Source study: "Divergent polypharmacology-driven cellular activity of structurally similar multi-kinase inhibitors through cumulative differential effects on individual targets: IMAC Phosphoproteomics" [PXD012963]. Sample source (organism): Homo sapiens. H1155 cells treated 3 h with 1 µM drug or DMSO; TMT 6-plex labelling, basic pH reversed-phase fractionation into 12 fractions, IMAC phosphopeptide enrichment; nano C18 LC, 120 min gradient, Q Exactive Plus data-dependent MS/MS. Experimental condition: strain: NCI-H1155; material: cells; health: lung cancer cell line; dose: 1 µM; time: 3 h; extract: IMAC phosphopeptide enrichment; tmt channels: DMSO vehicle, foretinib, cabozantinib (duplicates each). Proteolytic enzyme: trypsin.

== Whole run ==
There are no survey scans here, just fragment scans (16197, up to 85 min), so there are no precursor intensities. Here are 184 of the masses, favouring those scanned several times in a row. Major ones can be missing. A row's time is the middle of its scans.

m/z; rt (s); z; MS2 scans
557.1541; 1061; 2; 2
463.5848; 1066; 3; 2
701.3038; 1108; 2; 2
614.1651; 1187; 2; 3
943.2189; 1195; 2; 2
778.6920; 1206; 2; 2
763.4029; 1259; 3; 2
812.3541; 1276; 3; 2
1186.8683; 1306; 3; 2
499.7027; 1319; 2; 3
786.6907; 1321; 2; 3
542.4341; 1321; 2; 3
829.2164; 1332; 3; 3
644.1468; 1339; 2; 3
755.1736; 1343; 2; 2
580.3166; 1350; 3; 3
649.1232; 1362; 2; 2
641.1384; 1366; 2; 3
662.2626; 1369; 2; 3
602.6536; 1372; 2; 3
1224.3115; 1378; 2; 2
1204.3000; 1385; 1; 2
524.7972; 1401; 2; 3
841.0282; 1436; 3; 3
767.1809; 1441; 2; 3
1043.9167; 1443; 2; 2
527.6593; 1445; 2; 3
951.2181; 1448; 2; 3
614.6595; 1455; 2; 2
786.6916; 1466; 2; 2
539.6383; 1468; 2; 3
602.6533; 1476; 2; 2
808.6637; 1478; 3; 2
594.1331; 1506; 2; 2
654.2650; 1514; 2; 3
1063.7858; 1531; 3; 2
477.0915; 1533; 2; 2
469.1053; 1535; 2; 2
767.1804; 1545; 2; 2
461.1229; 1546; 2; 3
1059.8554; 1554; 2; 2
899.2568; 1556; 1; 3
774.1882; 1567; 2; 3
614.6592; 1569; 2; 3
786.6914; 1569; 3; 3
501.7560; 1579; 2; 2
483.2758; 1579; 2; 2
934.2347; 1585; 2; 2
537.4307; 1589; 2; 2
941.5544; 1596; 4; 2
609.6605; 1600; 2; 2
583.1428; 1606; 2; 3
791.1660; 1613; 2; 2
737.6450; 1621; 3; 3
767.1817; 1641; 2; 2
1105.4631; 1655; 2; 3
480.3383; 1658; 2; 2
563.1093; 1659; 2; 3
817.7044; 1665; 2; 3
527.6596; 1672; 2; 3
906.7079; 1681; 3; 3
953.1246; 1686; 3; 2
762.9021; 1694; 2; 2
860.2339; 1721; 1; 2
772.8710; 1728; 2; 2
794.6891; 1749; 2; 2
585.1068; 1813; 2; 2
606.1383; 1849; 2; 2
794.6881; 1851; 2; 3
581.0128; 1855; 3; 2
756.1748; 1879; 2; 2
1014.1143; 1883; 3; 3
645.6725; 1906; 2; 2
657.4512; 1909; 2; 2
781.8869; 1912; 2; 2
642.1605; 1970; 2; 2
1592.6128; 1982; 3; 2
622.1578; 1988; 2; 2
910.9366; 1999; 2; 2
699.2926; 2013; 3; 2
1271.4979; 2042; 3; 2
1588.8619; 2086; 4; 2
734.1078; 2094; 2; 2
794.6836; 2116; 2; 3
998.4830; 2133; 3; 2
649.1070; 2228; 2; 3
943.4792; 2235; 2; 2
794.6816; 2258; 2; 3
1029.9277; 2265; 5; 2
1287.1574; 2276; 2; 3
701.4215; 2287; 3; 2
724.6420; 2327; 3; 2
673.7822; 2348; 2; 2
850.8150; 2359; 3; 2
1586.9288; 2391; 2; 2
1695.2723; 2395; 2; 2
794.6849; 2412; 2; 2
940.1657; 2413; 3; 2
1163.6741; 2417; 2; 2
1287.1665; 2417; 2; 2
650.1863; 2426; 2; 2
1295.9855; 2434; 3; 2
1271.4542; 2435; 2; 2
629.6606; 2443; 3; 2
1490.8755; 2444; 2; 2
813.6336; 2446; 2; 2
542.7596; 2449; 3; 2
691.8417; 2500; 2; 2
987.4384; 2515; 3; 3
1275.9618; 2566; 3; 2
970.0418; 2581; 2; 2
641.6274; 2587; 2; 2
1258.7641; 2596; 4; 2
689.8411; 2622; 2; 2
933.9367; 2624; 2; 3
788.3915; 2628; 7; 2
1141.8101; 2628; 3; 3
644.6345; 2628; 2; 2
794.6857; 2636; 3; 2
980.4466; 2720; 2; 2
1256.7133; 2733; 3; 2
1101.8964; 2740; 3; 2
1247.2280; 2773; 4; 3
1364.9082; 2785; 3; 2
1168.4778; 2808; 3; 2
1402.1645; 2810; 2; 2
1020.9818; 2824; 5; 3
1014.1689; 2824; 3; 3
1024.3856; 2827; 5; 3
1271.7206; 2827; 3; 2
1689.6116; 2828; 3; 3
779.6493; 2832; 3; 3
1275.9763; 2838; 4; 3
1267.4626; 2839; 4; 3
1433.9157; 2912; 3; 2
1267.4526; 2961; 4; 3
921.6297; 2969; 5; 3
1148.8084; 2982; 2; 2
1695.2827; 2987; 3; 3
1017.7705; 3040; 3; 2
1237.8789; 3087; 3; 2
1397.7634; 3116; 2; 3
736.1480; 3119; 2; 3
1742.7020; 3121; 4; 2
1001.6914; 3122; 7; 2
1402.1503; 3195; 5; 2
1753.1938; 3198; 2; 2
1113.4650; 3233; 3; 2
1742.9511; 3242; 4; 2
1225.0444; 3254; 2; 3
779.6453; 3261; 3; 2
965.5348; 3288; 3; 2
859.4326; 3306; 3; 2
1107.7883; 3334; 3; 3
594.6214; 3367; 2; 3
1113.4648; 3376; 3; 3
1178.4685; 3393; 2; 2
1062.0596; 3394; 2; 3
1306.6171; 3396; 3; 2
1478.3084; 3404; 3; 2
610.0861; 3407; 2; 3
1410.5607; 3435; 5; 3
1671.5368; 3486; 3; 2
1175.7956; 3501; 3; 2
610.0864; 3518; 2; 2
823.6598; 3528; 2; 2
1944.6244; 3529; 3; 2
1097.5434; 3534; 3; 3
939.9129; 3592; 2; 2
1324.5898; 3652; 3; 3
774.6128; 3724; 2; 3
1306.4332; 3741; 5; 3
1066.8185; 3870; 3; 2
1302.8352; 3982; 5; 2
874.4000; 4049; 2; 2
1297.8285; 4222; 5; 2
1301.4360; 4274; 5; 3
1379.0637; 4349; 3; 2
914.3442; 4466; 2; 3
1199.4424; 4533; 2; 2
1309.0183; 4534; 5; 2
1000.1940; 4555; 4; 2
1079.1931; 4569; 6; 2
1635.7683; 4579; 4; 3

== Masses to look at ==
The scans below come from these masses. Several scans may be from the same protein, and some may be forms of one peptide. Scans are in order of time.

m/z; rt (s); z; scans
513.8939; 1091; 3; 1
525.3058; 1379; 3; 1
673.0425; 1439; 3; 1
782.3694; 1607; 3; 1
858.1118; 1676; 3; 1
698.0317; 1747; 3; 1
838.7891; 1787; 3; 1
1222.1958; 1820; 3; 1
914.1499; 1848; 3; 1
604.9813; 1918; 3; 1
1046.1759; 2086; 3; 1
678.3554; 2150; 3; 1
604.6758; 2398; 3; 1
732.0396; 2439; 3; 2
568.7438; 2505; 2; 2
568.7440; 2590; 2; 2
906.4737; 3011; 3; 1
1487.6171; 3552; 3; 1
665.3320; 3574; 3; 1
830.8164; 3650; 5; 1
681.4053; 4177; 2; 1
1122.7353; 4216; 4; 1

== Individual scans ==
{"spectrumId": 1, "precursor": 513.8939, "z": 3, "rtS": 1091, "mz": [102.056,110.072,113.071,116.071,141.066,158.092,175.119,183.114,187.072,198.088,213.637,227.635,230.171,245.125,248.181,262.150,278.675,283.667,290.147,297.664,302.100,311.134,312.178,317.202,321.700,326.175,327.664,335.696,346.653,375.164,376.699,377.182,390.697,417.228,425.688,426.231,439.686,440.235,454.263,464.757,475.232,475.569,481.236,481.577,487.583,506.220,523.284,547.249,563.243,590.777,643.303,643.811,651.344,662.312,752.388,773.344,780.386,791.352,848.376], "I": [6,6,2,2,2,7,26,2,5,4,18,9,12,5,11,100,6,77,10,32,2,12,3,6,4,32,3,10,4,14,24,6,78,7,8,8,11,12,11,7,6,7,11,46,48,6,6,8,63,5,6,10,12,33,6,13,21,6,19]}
Potential peptides: {"[TMT6plex]-SHS[Phospho]AGEVGEDSR": "99%"}
Annotation: 102.06 -> imm E; 110.07 -> imm H; 158.09 -> y1-NH3; 175.12 -> y1; 187.07 -> internal GE; 227.64 -> b2++; 230.17 -> whole tag; 245.13 -> y2-NH3; 262.15 -> y2; 297.66 -> b4-H3PO4++; 302.10 -> internal GED; 311.13 -> b3++; 317.20 -> b1; 326.18 -> b5-H3PO4++; 346.65 -> b4++; 375.16 -> b5++; 377.18 -> y3; 390.70 -> b6-H3PO4++; 439.69 -> b6++; 440.24 -> b7-H3PO4++; 454.26 -> b2; 481.24 -> prec-H3PO4+++; 506.22 -> y4; 523.28 -> b3-H3PO4; 563.24 -> y5; 590.78 -> b10-H3PO4++; 651.34 -> b5-H3PO4; 662.31 -> y6; 773.34 -> y7-H2O; 780.39 -> b6-H3PO4; 791.35 -> y7; 848.38 -> y8

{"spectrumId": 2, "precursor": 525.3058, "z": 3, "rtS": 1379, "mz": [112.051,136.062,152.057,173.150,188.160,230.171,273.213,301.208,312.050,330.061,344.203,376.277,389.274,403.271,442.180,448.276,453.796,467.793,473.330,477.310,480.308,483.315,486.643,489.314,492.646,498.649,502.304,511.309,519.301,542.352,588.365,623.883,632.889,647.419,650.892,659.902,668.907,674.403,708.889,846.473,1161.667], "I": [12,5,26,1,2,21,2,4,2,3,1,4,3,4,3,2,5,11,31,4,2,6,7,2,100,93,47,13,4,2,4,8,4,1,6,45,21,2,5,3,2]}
Potential peptides: {"[TMT6plex]-AFK[TMT6plex]ES[Phospho]PK[TMT6plex]": "99%"}
Annotation: 230.17 -> whole tag; 273.21 -> a1; 301.21 -> b1; 376.28 -> y1; 403.27 -> b3++; 448.28 -> b2; 467.79 -> b4++; 473.33 -> y2; 492.65 -> prec-H3PO4+++; 502.30 -> b5-H3PO4++; 519.30 -> prec-H2O+++; 542.35 -> y3-H3PO4; 588.37 -> y6-H3PO4++

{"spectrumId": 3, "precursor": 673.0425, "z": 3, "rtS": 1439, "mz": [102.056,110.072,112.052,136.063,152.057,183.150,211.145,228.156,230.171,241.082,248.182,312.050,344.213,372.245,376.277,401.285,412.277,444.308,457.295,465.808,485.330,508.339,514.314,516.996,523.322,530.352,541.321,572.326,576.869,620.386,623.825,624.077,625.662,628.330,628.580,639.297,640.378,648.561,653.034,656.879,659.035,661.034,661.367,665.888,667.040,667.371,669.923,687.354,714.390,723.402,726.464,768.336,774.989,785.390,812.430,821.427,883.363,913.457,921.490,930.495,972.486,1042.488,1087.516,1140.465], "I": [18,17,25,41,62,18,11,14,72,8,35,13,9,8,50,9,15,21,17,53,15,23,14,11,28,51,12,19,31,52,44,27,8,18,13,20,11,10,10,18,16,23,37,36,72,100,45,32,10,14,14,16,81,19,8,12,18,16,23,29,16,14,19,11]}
Potential peptides: {"[TMT6plex]-NLDDGIDDERLRK[TMT6plex]": "99%"}
Annotation: 102.06 -> imm E; 230.17 -> whole tag; 344.21 -> b1; 376.28 -> y1; 401.29 -> y4++; 457.30 -> b2; 465.81 -> y5++; 514.31 -> y6-H2O++; 523.32 -> y6++; 572.33 -> b3; 656.88 -> y9-H2O++; 665.89 -> y9++; 667.04 -> prec-H2O+++; 667.37 -> prec-NH3+++; 687.35 -> b4; 714.39 -> y10-H2O++; 723.40 -> y10++; 821.43 -> b12++; 972.49 -> b7; 1087.52 -> b8

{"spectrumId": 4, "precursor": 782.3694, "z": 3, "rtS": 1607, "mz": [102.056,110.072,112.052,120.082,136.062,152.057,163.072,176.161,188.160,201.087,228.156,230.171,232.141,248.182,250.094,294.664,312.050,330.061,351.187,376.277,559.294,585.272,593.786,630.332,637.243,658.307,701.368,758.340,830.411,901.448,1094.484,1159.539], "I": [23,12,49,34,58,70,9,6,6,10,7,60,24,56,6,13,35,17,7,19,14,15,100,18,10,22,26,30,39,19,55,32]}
Potential peptides: {"[TMT6plex]-EAEAAEAEEPWGEEAREGR": "99%"}
Annotation: 102.06 -> imm E; 230.17 -> whole tag; 232.14 -> y2; 294.66 -> y5++; 559.29 -> b3; 585.27 -> y10-NH3++; 593.79 -> y10++; 630.33 -> b4; 658.31 -> y11++; 701.37 -> b5; 758.34 -> y13++; 830.41 -> b6; 901.45 -> b7; 1159.54 -> b9

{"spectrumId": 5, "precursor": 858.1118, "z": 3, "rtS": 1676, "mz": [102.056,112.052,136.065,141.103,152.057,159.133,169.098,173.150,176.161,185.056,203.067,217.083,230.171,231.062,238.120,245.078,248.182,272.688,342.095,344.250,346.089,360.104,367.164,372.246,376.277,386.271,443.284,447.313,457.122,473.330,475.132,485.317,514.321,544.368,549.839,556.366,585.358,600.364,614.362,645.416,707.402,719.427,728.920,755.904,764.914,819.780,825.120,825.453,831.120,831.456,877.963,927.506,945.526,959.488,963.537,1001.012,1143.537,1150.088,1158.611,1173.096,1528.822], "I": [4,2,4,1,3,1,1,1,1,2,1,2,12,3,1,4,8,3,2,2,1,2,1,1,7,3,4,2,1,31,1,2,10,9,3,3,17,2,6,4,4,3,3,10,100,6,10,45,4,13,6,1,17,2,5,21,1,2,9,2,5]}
Potential peptides: {"[TMT6plex]-RPK[TMT6plex]EEEWDPEYT[Phospho]PK[TMT6plex] with an M+1 precursor": "99%"}
Annotation: 102.06 -> imm E; 230.17 -> whole tag; 376.28 -> y1; 386.27 -> b1; 473.33 -> y2; 485.32 -> b4++; 549.84 -> b5++; 556.37 -> y3-H3PO4; 614.36 -> b6++; 707.40 -> b7++; 719.43 -> y4-H3PO4; 755.90 -> b8-H2O++; 764.91 -> b8++; 825.12 -> prec-H3PO4+++; 825.45 -> prec-H3PO4+++ 13C; 877.96 -> b10++; 945.53 -> y6-H3PO4; 959.49 -> b11++; 1001.01 -> b12-H3PO4++; 1528.82 -> b8

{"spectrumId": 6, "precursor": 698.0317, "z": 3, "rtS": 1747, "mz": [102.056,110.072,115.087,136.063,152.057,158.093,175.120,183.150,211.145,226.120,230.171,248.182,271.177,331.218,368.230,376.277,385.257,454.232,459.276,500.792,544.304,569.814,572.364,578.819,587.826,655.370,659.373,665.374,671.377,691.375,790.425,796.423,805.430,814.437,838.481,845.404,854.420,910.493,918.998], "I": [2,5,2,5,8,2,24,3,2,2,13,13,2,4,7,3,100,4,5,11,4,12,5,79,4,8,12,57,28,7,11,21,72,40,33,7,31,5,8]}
Potential peptides: {"[TMT6plex]-TQLSQGRSS[Phospho]PQLDPLR": "90%", "[TMT6plex]-TQLSQGRS[Phospho]SPQLDPLR": "5%"}
Positional isomers that this scan does not fully resolve.
Annotation, assuming the first: 158.09 -> y1-NH3; 175.12 -> y1; 183.15 -> internal PL-CO; 211.15 -> internal PL; 226.12 -> internal PQ; 230.17 -> whole tag; 271.18 -> y2-NH3; 331.22 -> b1; 368.23 -> y3-NH3; 385.26 -> y3; 454.23 -> internal PQLD; 459.28 -> b2; 500.79 -> b7++; 544.30 -> b8++; 572.36 -> b3; 578.82 -> b9-H3PO4++; 665.37 -> prec-H3PO4+++; 691.38 -> b11-H3PO4++; 805.43 -> b13-H3PO4++; 838.48 -> y7; 845.40 -> b13-H2O++; 854.42 -> b13++; 910.49 -> b15-H3PO4++

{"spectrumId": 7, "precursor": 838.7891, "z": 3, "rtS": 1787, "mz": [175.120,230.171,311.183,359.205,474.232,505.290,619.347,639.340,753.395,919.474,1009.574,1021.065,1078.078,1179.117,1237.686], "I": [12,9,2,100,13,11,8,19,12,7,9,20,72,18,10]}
Potential peptides: {"[TMT6plex]-SGK[TMT6plex]YDLDFK[TMT6plex]SPDDPSR": "90%"}
Annotation: 175.12 -> y1; 230.17 -> whole tag; 359.21 -> y3; 474.23 -> y4; 505.29 -> b5++; 619.35 -> b7++; 639.34 -> y9++; 753.40 -> y11++; 1009.57 -> b5; 1021.07 -> b12++; 1237.69 -> b7

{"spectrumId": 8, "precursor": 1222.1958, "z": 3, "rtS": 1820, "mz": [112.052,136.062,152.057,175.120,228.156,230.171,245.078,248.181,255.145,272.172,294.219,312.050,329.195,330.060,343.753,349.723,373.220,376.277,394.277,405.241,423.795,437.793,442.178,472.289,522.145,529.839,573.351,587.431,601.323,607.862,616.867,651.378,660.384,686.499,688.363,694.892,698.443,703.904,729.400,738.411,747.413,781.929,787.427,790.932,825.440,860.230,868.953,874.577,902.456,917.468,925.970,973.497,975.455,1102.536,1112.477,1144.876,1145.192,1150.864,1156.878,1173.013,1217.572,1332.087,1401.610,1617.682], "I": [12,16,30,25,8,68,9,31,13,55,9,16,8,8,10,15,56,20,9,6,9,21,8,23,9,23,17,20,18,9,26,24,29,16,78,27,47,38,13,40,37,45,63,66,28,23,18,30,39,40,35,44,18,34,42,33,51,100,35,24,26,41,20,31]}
Potential peptides: {"[TMT6plex]-K[TMT6plex]VTSPSSSSSSSS[Phospho]SDSES[Phospho]DDEADVSEVTPR": "25%", "[TMT6plex]-K[TMT6plex]VTSPSSSSSSS[Phospho]SSDSES[Phospho]DDEADVSEVTPR": "15%", "[TMT6plex]-K[TMT6plex]VTSPSSSSSS[Phospho]SSSDSES[Phospho]DDEADVSEVTPR": "15%", "[TMT6plex]-K[TMT6plex]VTSPSSSSS[Phospho]SSSSDSES[Phospho]DDEADVSEVTPR": "15%", "other": "30%"}
Positional isomers that this scan does not fully resolve.
Annotation, assuming the first: 175.12 -> y1; 230.17 -> whole tag; 245.08 -> internal DE; 255.15 -> y2-NH3; 272.17 -> y2; 294.22 -> b1++; 343.75 -> b2++; 373.22 -> y3; 394.28 -> b3++; 437.79 -> b4++; 472.29 -> y4; 529.84 -> b6++; 573.35 -> b7++; 587.43 -> b1; 607.86 -> b8-H2O++; 616.87 -> b8++; 651.38 -> b9-H2O++; 660.38 -> b9++; 686.50 -> b2; 688.36 -> y6; 694.89 -> b10-H2O++; 703.90 -> b10++; 738.41 -> b11-H2O++; 747.41 -> b11++; 781.93 -> b12-H2O++; 787.43 -> y7; 790.93 -> b12++; 825.44 -> b13-H3PO4++; 868.95 -> b14-H3PO4++; 874.58 -> b4; 902.46 -> y8; 973.50 -> y9; 975.46 -> b15++; 1102.54 -> y10; 1217.57 -> y11; 1401.61 -> y13-H3PO4; 1617.68 -> y15-H3PO4

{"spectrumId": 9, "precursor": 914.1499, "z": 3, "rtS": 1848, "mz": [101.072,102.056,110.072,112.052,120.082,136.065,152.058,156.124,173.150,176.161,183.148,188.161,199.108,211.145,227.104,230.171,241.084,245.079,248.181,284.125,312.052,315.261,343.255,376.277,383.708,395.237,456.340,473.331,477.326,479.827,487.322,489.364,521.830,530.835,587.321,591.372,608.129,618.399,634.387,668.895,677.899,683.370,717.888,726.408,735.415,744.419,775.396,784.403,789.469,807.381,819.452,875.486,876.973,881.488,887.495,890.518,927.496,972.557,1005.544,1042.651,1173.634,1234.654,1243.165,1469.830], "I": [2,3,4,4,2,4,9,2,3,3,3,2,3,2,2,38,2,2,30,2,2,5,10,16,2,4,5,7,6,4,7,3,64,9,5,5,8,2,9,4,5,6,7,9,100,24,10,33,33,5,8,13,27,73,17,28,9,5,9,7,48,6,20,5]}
Potential peptides: {"[TMT6plex]-ILC[Carbamidomethyl]K[TMT6plex]S[Phospho]PQSDPADTPTNTK[TMT6plex]": "99%"}
Annotation: 101.07 -> imm Q; 199.11 -> internal TP; 230.17 -> whole tag; 284.13 -> internal DPA; 315.26 -> a1; 343.26 -> b1; 376.28 -> y1; 395.24 -> y5++; 456.34 -> b2; 477.33 -> y2; 487.32 -> b4++; 521.83 -> b5-H3PO4++; 587.32 -> y9++; 591.37 -> y3; 634.39 -> b7-H3PO4++; 677.90 -> b8-H3PO4++; 683.37 -> b7++; 717.89 -> b8-H2O++; 735.42 -> b9-H3PO4++; 775.40 -> b9-H2O++; 784.40 -> b9++; 789.47 -> y5; 819.45 -> b11-H3PO4++; 876.97 -> b12-H3PO4++; 881.49 -> prec-H3PO4+++; 890.52 -> y6; 927.50 -> b13-H3PO4++; 1005.54 -> y7; 1042.65 -> b5-H3PO4; 1173.63 -> y9; 1469.83 -> b9-H3PO4

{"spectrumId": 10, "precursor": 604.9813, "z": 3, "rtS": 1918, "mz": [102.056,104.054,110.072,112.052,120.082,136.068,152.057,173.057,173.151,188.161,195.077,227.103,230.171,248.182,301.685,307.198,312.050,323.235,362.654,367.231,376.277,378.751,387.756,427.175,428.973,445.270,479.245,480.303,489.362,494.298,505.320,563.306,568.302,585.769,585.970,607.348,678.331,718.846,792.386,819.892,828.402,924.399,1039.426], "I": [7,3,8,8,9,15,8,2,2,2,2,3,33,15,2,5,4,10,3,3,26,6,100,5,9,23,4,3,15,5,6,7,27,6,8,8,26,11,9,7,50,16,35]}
Potential peptides: {"[TMT6plex]-FGEDMDDERLK[TMT6plex]": "99%"}
Annotation: 102.06 -> imm E; 104.05 -> imm M; 120.08 -> imm F; 230.17 -> whole tag; 323.24 -> y3++; 376.28 -> y1; 378.75 -> y4-H2O++; 387.76 -> y4++; 445.27 -> y5++; 489.36 -> y2; 563.31 -> b3; 568.30 -> y7++; 678.33 -> b4; 718.85 -> y10++; 924.40 -> b6; 1039.43 -> b7

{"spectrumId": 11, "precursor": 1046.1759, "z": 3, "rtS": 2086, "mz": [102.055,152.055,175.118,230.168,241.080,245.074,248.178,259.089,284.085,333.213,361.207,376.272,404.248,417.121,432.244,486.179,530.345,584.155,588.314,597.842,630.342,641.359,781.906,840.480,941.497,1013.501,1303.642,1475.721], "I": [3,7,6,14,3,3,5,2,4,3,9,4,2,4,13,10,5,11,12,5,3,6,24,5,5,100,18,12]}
Potential peptides: {"[TMT6plex]-MAPTPIPTRS[Phospho]PSDSSTASTPVAEQIER with an M+1 precursor": "45%", "[TMT6plex]-MAPTPIPTRSPS[Phospho]DSSTASTPVAEQIER with an M+1 precursor": "40%", "other": "15%"}
Positional isomers that this scan does not fully resolve.
Annotation, assuming the first: 102.06 -> imm E; 175.12 -> y1; 230.17 -> whole tag; 333.21 -> a1; 361.21 -> b1; 404.25 -> a2; 432.24 -> b2; 597.84 -> b9++; 630.34 -> b4; 781.91 -> b13-H3PO4++; 840.48 -> b6; 941.50 -> y8; 1303.64 -> y25-H3PO4++; 1475.72 -> y14

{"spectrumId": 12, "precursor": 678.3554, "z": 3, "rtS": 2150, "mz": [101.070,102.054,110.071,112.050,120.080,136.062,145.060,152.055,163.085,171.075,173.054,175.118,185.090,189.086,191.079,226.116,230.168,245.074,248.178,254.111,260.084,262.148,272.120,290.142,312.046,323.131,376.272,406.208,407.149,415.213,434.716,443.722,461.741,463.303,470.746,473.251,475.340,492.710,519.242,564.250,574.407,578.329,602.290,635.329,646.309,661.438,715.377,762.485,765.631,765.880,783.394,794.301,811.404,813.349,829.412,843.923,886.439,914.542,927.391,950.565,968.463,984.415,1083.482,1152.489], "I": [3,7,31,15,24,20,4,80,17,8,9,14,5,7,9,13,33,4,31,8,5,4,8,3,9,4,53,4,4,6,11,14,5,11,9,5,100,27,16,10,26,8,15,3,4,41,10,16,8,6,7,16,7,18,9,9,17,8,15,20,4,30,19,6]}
Potential peptides: {"[TMT6plex]-SSS[Phospho]ELNGVSTTSVVK[TMT6plex]": "60%", "[TMT6plex]-SS[Phospho]SELNGVSTTSVVK[TMT6plex]": "25%", "[TMT6plex]-S[Phospho]SSELNGVSTTSVVK[TMT6plex]": "15%"}
Positional isomers that this scan does not fully resolve.
Annotation, assuming the first: 102.05 -> imm E; 171.08 -> internal ST-H2O; 189.09 -> internal ST; 230.17 -> whole tag; 376.27 -> y1; 473.25 -> b3-H3PO4; 475.34 -> y2; 574.41 -> y3; 602.29 -> b4-H3PO4; 661.44 -> y4; 715.38 -> b5-H3PO4; 762.49 -> y5; 813.35 -> b5; 829.41 -> b6-H3PO4; 886.44 -> b7-H3PO4; 927.39 -> b6; 950.57 -> y7; 984.42 -> b7; 1083.48 -> b8

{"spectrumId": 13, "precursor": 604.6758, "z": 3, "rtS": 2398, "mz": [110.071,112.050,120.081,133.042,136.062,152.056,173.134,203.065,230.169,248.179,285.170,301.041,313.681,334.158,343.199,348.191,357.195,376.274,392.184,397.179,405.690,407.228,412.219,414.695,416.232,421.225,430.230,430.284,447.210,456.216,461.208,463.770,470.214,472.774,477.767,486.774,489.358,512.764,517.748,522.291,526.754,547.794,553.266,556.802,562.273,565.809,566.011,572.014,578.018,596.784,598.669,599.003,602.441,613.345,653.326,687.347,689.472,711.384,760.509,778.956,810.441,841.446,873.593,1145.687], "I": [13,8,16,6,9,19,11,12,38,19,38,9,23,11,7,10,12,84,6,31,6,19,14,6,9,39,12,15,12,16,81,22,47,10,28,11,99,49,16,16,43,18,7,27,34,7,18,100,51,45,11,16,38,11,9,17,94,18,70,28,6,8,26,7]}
Potential peptides: {"[TMT6plex]-RNS[Phospho]GSQLASLLK[TMT6plex]": "99%"}
Annotation: 230.17 -> whole tag; 285.17 -> b3-H3PO4++; 313.68 -> b4-H3PO4++; 334.16 -> b3++; 357.20 -> b5-H3PO4++; 376.27 -> y1; 397.18 -> b5-H2O++; 421.23 -> b6-H3PO4++; 461.21 -> b6-H2O++; 470.21 -> b6++; 477.77 -> b7-H3PO4++; 489.36 -> y2; 517.75 -> b7-H2O++; 526.75 -> b7++; 553.27 -> b8-H2O++; 556.80 -> b9-H3PO4++; 562.27 -> b8++; 572.01 -> prec-H3PO4+++; 596.78 -> b9-H2O++; 598.67 -> prec-H2O+++; 599.00 -> prec-NH3+++; 602.44 -> y3; 613.35 -> b10-H3PO4++; 653.33 -> b10-H2O++; 689.47 -> y4; 760.51 -> y5; 841.45 -> b6-H3PO4; 873.59 -> y6

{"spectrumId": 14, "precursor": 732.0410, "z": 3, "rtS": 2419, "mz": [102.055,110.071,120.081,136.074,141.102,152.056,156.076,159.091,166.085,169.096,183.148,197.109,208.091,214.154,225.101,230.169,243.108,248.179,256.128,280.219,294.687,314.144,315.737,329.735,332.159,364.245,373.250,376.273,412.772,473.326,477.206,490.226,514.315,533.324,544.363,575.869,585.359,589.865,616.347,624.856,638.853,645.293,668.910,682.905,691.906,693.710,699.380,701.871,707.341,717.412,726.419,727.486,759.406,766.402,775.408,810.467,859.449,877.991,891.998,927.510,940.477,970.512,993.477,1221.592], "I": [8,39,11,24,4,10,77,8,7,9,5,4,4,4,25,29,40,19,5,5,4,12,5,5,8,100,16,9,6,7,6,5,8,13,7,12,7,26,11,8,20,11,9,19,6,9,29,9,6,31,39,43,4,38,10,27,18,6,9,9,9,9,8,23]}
Potential peptides: {"[TMT6plex]-K[TMT6plex]AS[Phospho]PPSGLWSPAYASH": "98%"}
Annotation: 110.07 -> imm H; 136.07 -> imm Y; 141.10 -> internal PA-CO; 156.08 -> y1; 159.09 -> imm W; 169.10 -> internal PA; 225.10 -> y2-H2O; 230.17 -> whole tag; 243.11 -> y2; 256.13 -> internal SPA; 314.14 -> y3; 329.74 -> b2++; 332.16 -> internal PAY; 364.25 -> b3-H3PO4++; 412.77 -> b4-H3PO4++; 477.21 -> y4; 490.23 -> internal PAYAS; 533.32 -> b7-H3PO4++; 589.87 -> b8-H3PO4++; 638.85 -> b8++; 645.29 -> y6; 682.91 -> b9-H3PO4++; 699.38 -> prec-H3PO4+++; 726.42 -> b10-H3PO4++; 727.49 -> b3-H3PO4; 766.40 -> b10-H2O++; 775.41 -> b10++; 810.47 -> b12-H3PO4++; 859.45 -> b12++; 892.00 -> b13-H3PO4++; 927.51 -> b14-H3PO4++

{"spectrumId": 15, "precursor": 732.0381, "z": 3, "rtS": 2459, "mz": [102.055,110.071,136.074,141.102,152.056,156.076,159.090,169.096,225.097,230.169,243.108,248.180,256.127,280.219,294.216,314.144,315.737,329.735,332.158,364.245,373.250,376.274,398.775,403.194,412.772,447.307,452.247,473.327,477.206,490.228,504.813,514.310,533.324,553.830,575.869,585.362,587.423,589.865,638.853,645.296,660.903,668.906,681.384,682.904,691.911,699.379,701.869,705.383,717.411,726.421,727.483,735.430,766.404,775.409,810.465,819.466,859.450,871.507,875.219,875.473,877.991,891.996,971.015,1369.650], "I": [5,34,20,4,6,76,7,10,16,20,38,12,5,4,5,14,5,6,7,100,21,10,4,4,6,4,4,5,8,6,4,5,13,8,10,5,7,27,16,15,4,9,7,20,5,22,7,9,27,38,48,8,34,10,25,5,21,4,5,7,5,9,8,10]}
The same precursor as scan 14. The peaks in common include scan 14's b8++, b10++, b12++, y1, y2, y3, y4 and y6.
Potential peptides: {"[TMT6plex]-K[TMT6plex]AS[Phospho]PPSGLWSPAYASH": "99%"}
Annotation: 110.07 -> imm H; 136.07 -> imm Y; 141.10 -> internal PA-CO; 156.08 -> y1; 159.09 -> imm W; 169.10 -> internal PA; 225.10 -> y2-H2O; 230.17 -> whole tag; 243.11 -> y2; 256.13 -> internal SPA; 294.22 -> b1++; 314.14 -> y3; 329.74 -> b2++; 332.16 -> internal PAY; 364.25 -> b3-H3PO4++; 403.19 -> internal PAYA; 412.77 -> b4-H3PO4++; 452.25 -> internal PPSGL; 477.21 -> y4; 490.23 -> internal PAYAS; 504.81 -> b6-H3PO4++; 533.32 -> b7-H3PO4++; 587.42 -> b1; 589.87 -> b8-H3PO4++; 638.85 -> b8++; 645.30 -> y6; 682.90 -> b9-H3PO4++; 699.38 -> prec-H3PO4+++; 726.42 -> b10-H3PO4++; 727.48 -> b3-H3PO4; 766.40 -> b10-H2O++; 775.41 -> b10++; 810.47 -> b12-H3PO4++; 859.45 -> b12++; 892.00 -> b13-H3PO4++; 1369.65 -> y13

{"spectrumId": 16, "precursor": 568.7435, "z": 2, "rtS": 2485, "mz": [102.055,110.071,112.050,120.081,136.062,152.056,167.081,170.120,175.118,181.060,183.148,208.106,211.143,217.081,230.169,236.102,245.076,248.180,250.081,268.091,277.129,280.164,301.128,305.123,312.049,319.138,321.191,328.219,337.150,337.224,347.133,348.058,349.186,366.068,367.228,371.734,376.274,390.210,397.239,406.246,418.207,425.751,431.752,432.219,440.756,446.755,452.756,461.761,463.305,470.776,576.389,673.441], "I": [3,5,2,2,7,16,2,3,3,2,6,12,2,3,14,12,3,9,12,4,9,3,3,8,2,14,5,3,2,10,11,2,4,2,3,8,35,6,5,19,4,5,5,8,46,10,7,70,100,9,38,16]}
Potential peptides: {"[Acetyl]-SS[Phospho]S[Phospho]PLSK[TMT6plex]": "60%", "[Acetyl]-S[Phospho]SS[Phospho]PLSK[TMT6plex]": "35%"}
Positional isomers that this scan does not fully resolve.
Annotation, assuming the first: 102.06 -> a1; 230.17 -> whole tag; 328.22 -> y4-H2O++; 337.22 -> y4++; 366.07 -> b3-H3PO4; 371.73 -> y5-H3PO4++; 376.27 -> y1; 463.31 -> y2; 576.39 -> y3; 673.44 -> y4

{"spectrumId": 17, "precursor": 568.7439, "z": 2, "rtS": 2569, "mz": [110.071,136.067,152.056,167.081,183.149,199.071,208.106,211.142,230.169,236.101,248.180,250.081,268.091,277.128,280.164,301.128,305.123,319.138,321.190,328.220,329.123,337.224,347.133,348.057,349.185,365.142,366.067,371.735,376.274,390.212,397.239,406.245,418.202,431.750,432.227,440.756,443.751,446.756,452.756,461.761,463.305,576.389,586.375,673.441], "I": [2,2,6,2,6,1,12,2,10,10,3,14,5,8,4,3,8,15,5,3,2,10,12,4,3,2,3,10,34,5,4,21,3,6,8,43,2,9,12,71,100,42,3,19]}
Potential peptides: {"[Acetyl]-SS[Phospho]S[Phospho]PLSK[TMT6plex]": "50%", "[Acetyl]-S[Phospho]SS[Phospho]PLSK[TMT6plex]": "45%"}
Positional isomers that this scan does not fully resolve.
Annotation, assuming the first: 183.15 -> internal PL-CO; 199.07 -> b2-H3PO4; 211.14 -> internal PL; 230.17 -> whole tag; 328.22 -> y4-H2O++; 337.22 -> y4++; 366.07 -> b3-H3PO4; 371.74 -> y5-H3PO4++; 376.27 -> y1; 463.31 -> y2; 576.39 -> y3; 673.44 -> y4

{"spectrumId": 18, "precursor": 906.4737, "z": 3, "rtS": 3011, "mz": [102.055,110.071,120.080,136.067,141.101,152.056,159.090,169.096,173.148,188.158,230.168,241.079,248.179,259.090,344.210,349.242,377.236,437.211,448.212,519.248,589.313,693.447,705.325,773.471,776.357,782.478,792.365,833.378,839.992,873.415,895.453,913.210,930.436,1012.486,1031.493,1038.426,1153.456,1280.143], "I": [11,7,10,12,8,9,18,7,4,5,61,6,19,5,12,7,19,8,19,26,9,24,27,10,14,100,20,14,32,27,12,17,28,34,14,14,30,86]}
Potential peptides: {"[TMT6plex]-NFGEDMDDERLK[TMT6plex]DLFGK[TMT6plex] with an M+1 precursor": "90%"}
Annotation: 102.06 -> imm E; 120.08 -> imm F; 230.17 -> whole tag; 344.21 -> b1; 693.45 -> y4; 773.47 -> y9-H2O++; 782.48 -> y9++; 792.37 -> b5; 839.99 -> y10++; 1012.49 -> b13++; 1038.43 -> b7; 1153.46 -> b8

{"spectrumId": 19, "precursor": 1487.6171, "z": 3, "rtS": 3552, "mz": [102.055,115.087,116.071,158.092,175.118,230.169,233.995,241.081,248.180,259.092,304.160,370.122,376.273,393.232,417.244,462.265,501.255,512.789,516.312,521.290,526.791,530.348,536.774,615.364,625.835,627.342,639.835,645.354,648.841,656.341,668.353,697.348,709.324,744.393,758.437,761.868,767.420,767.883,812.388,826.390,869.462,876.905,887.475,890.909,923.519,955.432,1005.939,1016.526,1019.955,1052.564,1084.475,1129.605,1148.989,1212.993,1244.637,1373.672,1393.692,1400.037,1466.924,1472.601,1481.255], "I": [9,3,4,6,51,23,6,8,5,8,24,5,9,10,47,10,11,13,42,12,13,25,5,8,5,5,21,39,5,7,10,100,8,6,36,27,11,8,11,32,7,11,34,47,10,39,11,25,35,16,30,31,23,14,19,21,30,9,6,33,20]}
Potential peptides: unknown

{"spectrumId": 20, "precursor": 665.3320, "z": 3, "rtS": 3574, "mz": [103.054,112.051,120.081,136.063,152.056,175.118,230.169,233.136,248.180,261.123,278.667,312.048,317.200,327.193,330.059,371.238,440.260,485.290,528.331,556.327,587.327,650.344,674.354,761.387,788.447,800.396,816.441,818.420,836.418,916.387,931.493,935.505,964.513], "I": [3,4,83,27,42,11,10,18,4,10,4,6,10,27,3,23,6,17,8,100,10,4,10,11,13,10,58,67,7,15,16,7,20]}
Potential peptides: {"[TMT6plex]-SPAAPYFLGSSFS[Phospho]PVR with an M+2 precursor": "98%"}
Annotation: 120.08 -> imm F; 175.12 -> y1; 230.17 -> whole tag; 261.12 -> internal PY; 317.20 -> b1; 371.24 -> y3; 440.26 -> y4-H3PO4; 485.29 -> b3; 528.33 -> a4; 556.33 -> b4; 587.33 -> y5-H3PO4; 674.35 -> y6-H3PO4; 761.39 -> y7-H3PO4; 788.45 -> a6; 816.44 -> b6; 818.42 -> y8-H3PO4; 916.39 -> y8; 931.49 -> y9-H3PO4

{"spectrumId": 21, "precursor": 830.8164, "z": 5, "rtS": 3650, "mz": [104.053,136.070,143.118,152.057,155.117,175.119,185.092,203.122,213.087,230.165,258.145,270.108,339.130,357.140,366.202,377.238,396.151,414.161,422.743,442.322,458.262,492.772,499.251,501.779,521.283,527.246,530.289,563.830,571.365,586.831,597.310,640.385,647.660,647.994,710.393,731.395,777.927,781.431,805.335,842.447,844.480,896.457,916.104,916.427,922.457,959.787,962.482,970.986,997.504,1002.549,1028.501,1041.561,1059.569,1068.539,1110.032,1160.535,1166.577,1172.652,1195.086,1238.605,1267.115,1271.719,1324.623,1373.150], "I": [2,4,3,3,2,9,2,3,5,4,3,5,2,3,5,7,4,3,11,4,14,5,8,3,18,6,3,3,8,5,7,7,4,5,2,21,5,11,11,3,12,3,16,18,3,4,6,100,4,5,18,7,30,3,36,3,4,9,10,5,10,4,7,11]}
Potential peptides: {"[TMT6plex]-VLEC[Carbamidomethyl]LASGIVMPDGSGIYDPC[Carbamidomethyl]EK[TMT6plex]EATDAIGHLDR with an M+3 precursor": "99%"}
Annotation: 104.05 -> imm M; 175.12 -> y1; 185.09 -> internal PD-CO; 213.09 -> internal PD; 258.15 -> internal SGI; 270.11 -> internal PDG; 357.14 -> internal PDGS; 414.16 -> internal PDGSG; 442.32 -> b2; 527.25 -> internal PDGSGI; 571.37 -> b3; 597.31 -> y5; 647.66 -> y15+++; 647.99 -> y15+++ 13C; 710.39 -> y6; 731.40 -> b4; 777.93 -> y12++; 781.43 -> y7; 842.45 -> y13++; 844.48 -> b5; 896.46 -> y8; 922.46 -> y14++; 962.48 -> y15-NH3++; 970.99 -> y15++; 997.50 -> y9; 1002.55 -> b7; 1028.50 -> y16++; 1041.56 -> b8-H2O; 1059.57 -> b8; 1068.54 -> y10; 1110.03 -> y17++; 1166.58 -> y18++; 1172.65 -> b9; 1195.09 -> y19++; 1238.61 -> y20++; 1267.12 -> y21++; 1271.72 -> b10; 1324.62 -> y22++; 1373.15 -> y23++

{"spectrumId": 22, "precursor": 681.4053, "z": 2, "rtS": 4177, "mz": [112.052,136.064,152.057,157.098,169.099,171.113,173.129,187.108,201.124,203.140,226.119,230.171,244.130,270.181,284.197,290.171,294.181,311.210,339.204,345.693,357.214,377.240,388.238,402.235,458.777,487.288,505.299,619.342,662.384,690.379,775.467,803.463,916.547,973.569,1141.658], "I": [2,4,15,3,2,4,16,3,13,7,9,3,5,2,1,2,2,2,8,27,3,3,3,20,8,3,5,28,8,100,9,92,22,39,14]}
Potential peptides: {"[TMT6plex]-FGANAILGVSLA": "99%"}
Annotation: 157.10 -> internal GV; 169.10 -> internal VS-H2O; 171.11 -> internal LG; 173.13 -> internal SL-CO; 187.11 -> internal VS; 201.12 -> internal SL; 203.14 -> y2; 226.12 -> internal GVS-H2O; 230.17 -> whole tag; 244.13 -> internal GVS; 270.18 -> internal LGV; 284.20 -> internal ILG; 290.17 -> y3; 357.21 -> internal LGVS; 377.24 -> b1; 487.29 -> b3-H2O; 505.30 -> b3; 619.34 -> b4; 662.38 -> a5; 690.38 -> b5; 775.47 -> a6; 803.46 -> b6; 916.55 -> b7; 973.57 -> b8; 1141.66 -> b10-H2O

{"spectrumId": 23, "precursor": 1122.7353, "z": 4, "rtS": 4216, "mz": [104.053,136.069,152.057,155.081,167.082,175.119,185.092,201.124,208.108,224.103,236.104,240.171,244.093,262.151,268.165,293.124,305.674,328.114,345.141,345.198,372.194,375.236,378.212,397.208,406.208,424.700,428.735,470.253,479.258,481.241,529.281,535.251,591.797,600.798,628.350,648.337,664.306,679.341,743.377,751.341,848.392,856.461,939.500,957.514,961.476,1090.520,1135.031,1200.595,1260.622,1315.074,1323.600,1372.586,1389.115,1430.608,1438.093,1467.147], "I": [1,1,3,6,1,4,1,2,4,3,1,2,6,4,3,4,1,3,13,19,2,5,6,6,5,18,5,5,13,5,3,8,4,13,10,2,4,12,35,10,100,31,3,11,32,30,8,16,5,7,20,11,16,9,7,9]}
Potential peptides: {"[TMT6plex]-DPSVDITQDLVDES[Phospho]EEERFDDMSS[Phospho]PGLELPSC[Carbamidomethyl]ELSR with an M+2 precursor": "85%", "[TMT6plex]-DPSVDITQDLVDES[Phospho]EEERFDDMS[Phospho]SPGLELPSC[Carbamidomethyl]ELSR with an M+2 precursor": "10%"}
Positional isomers that this scan does not fully resolve.
Annotation, assuming the first: 104.05 -> imm M; 155.08 -> internal PG; 167.08 -> internal PS-H2O; 175.12 -> y1; 185.09 -> internal PS; 201.12 -> internal LS; 244.09 -> internal QD; 262.15 -> y2; 268.17 -> internal PGL; 345.14 -> internal TQD; 345.20 -> b1; 375.24 -> y3; 397.21 -> internal PGLE; 424.70 -> y7++; 481.24 -> y8++; 529.28 -> b3; 628.35 -> b4; 664.31 -> y5; 679.34 -> y12++; 743.38 -> b5; 751.34 -> y6; 848.39 -> y7; 856.46 -> b6; 939.50 -> b7-H2O; 957.51 -> b7; 961.48 -> y8; 1090.52 -> y9; 1135.03 -> b18-H3PO4++; 1200.60 -> b9; 1260.62 -> y11; 1315.07 -> b20++; 1323.60 -> b21-H3PO4++; 1372.59 -> b21++; 1389.12 -> b22-H3PO4++

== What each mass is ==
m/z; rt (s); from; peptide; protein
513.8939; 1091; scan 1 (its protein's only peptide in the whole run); [TMT6plex]-SHS[Phospho]AGEVGEDSR; HECW2 (rests on one peptide)
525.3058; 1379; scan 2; [TMT6plex]-AFK[TMT6plex]ES[Phospho]PK[TMT6plex]; MKI67
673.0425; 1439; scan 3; [TMT6plex]-NLDDGIDDERLRK[TMT6plex]; PABPC1 (or a close relative)
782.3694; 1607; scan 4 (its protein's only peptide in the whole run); [TMT6plex]-EAEAAEAEEPWGEEAREGR; MEN1 (rests on one peptide)
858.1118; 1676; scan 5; [TMT6plex]-RPK[TMT6plex]EEEWDPEYT[Phospho]PK[TMT6plex] with an M+1 precursor; BCLAF1
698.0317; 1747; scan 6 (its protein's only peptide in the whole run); [TMT6plex]-TQLSQGRSS[Phospho]PQLDPLR (site uncertain); LSM14A (rests on one peptide)
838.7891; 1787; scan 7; [TMT6plex]-SGK[TMT6plex]YDLDFK[TMT6plex]SPDDPSR; ENO1
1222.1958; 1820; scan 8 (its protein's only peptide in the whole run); [TMT6plex]-K[TMT6plex]VTSPSSSSSSSS[Phospho]SDSES[Phospho]DDEADVSEVTPR (only a guess); NDUFV3, if the peptide is right (rests on one peptide)
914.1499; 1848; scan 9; [TMT6plex]-ILC[Carbamidomethyl]K[TMT6plex]S[Phospho]PQSDPADTPTNTK[TMT6plex]; MKI67
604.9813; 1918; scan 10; [TMT6plex]-FGEDMDDERLK[TMT6plex]; PABPC1 (or a close relative)
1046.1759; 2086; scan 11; [TMT6plex]-MAPTPIPTRS[Phospho]PSDSSTASTPVAEQIER with an M+1 precursor (site uncertain); DBN1
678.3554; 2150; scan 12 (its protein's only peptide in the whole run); [TMT6plex]-SSS[Phospho]ELNGVSTTSVVK[TMT6plex] (site uncertain); SH3GL3 (rests on one peptide)
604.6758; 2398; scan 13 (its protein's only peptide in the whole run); [TMT6plex]-RNS[Phospho]GSQLASLLK[TMT6plex]; SARM1 (rests on one peptide)
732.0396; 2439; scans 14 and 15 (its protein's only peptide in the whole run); [TMT6plex]-K[TMT6plex]AS[Phospho]PPSGLWSPAYASH; NUP210 (rests on one peptide)
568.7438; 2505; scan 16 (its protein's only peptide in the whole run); [Acetyl]-SS[Phospho]S[Phospho]PLSK[TMT6plex] (site uncertain); UBA1 (or a close relative) (rests on one peptide)
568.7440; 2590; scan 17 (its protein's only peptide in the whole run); [Acetyl]-SS[Phospho]S[Phospho]PLSK[TMT6plex] (site uncertain); UBA1 (or a close relative) (rests on one peptide)
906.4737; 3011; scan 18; [TMT6plex]-NFGEDMDDERLK[TMT6plex]DLFGK[TMT6plex] with an M+1 precursor; PABPC1 (or a close relative)
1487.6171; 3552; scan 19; no label; -
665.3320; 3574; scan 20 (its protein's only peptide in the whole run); [TMT6plex]-SPAAPYFLGSSFS[Phospho]PVR with an M+2 precursor; WEE1 (rests on one peptide)
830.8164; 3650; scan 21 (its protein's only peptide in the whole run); [TMT6plex]-VLEC[Carbamidomethyl]LASGIVMPDGSGIYDPC[Carbamidomethyl]EK[TMT6plex]EATDAIGHLDR with an M+3 precursor; ILF3 (rests on one peptide)
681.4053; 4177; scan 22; [TMT6plex]-FGANAILGVSLA; ENO1 (or a close relative)
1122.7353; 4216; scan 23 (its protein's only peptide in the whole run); [TMT6plex]-DPSVDITQDLVDES[Phospho]EEERFDDMSS[Phospho]PGLELPSC[Carbamidomethyl]ELSR with an M+2 precursor (site uncertain); PPP4R3A (rests on one peptide)

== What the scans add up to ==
- Scans 2 and 9: 2 peptides of Proliferation marker protein Ki-67 (MKI67, P46013). These scans cover residues 1857-1874 and 2524-2530 of its 3256 residues.
- Scans 3, 10 and 18: 3 peptides of Polyadenylate-binding protein 1 (PABPC1, P11940). These scans cover residues 197-213 and 300-312 of its 636 residues. Each could also come from a close relative.
- Scans 7 and 22: 2 peptides of Alpha-enolase (ENO1, P06733). These scans cover residues 106-117 and 254-269 of its 434 residues. 1 of the peptides could also come from a close relative.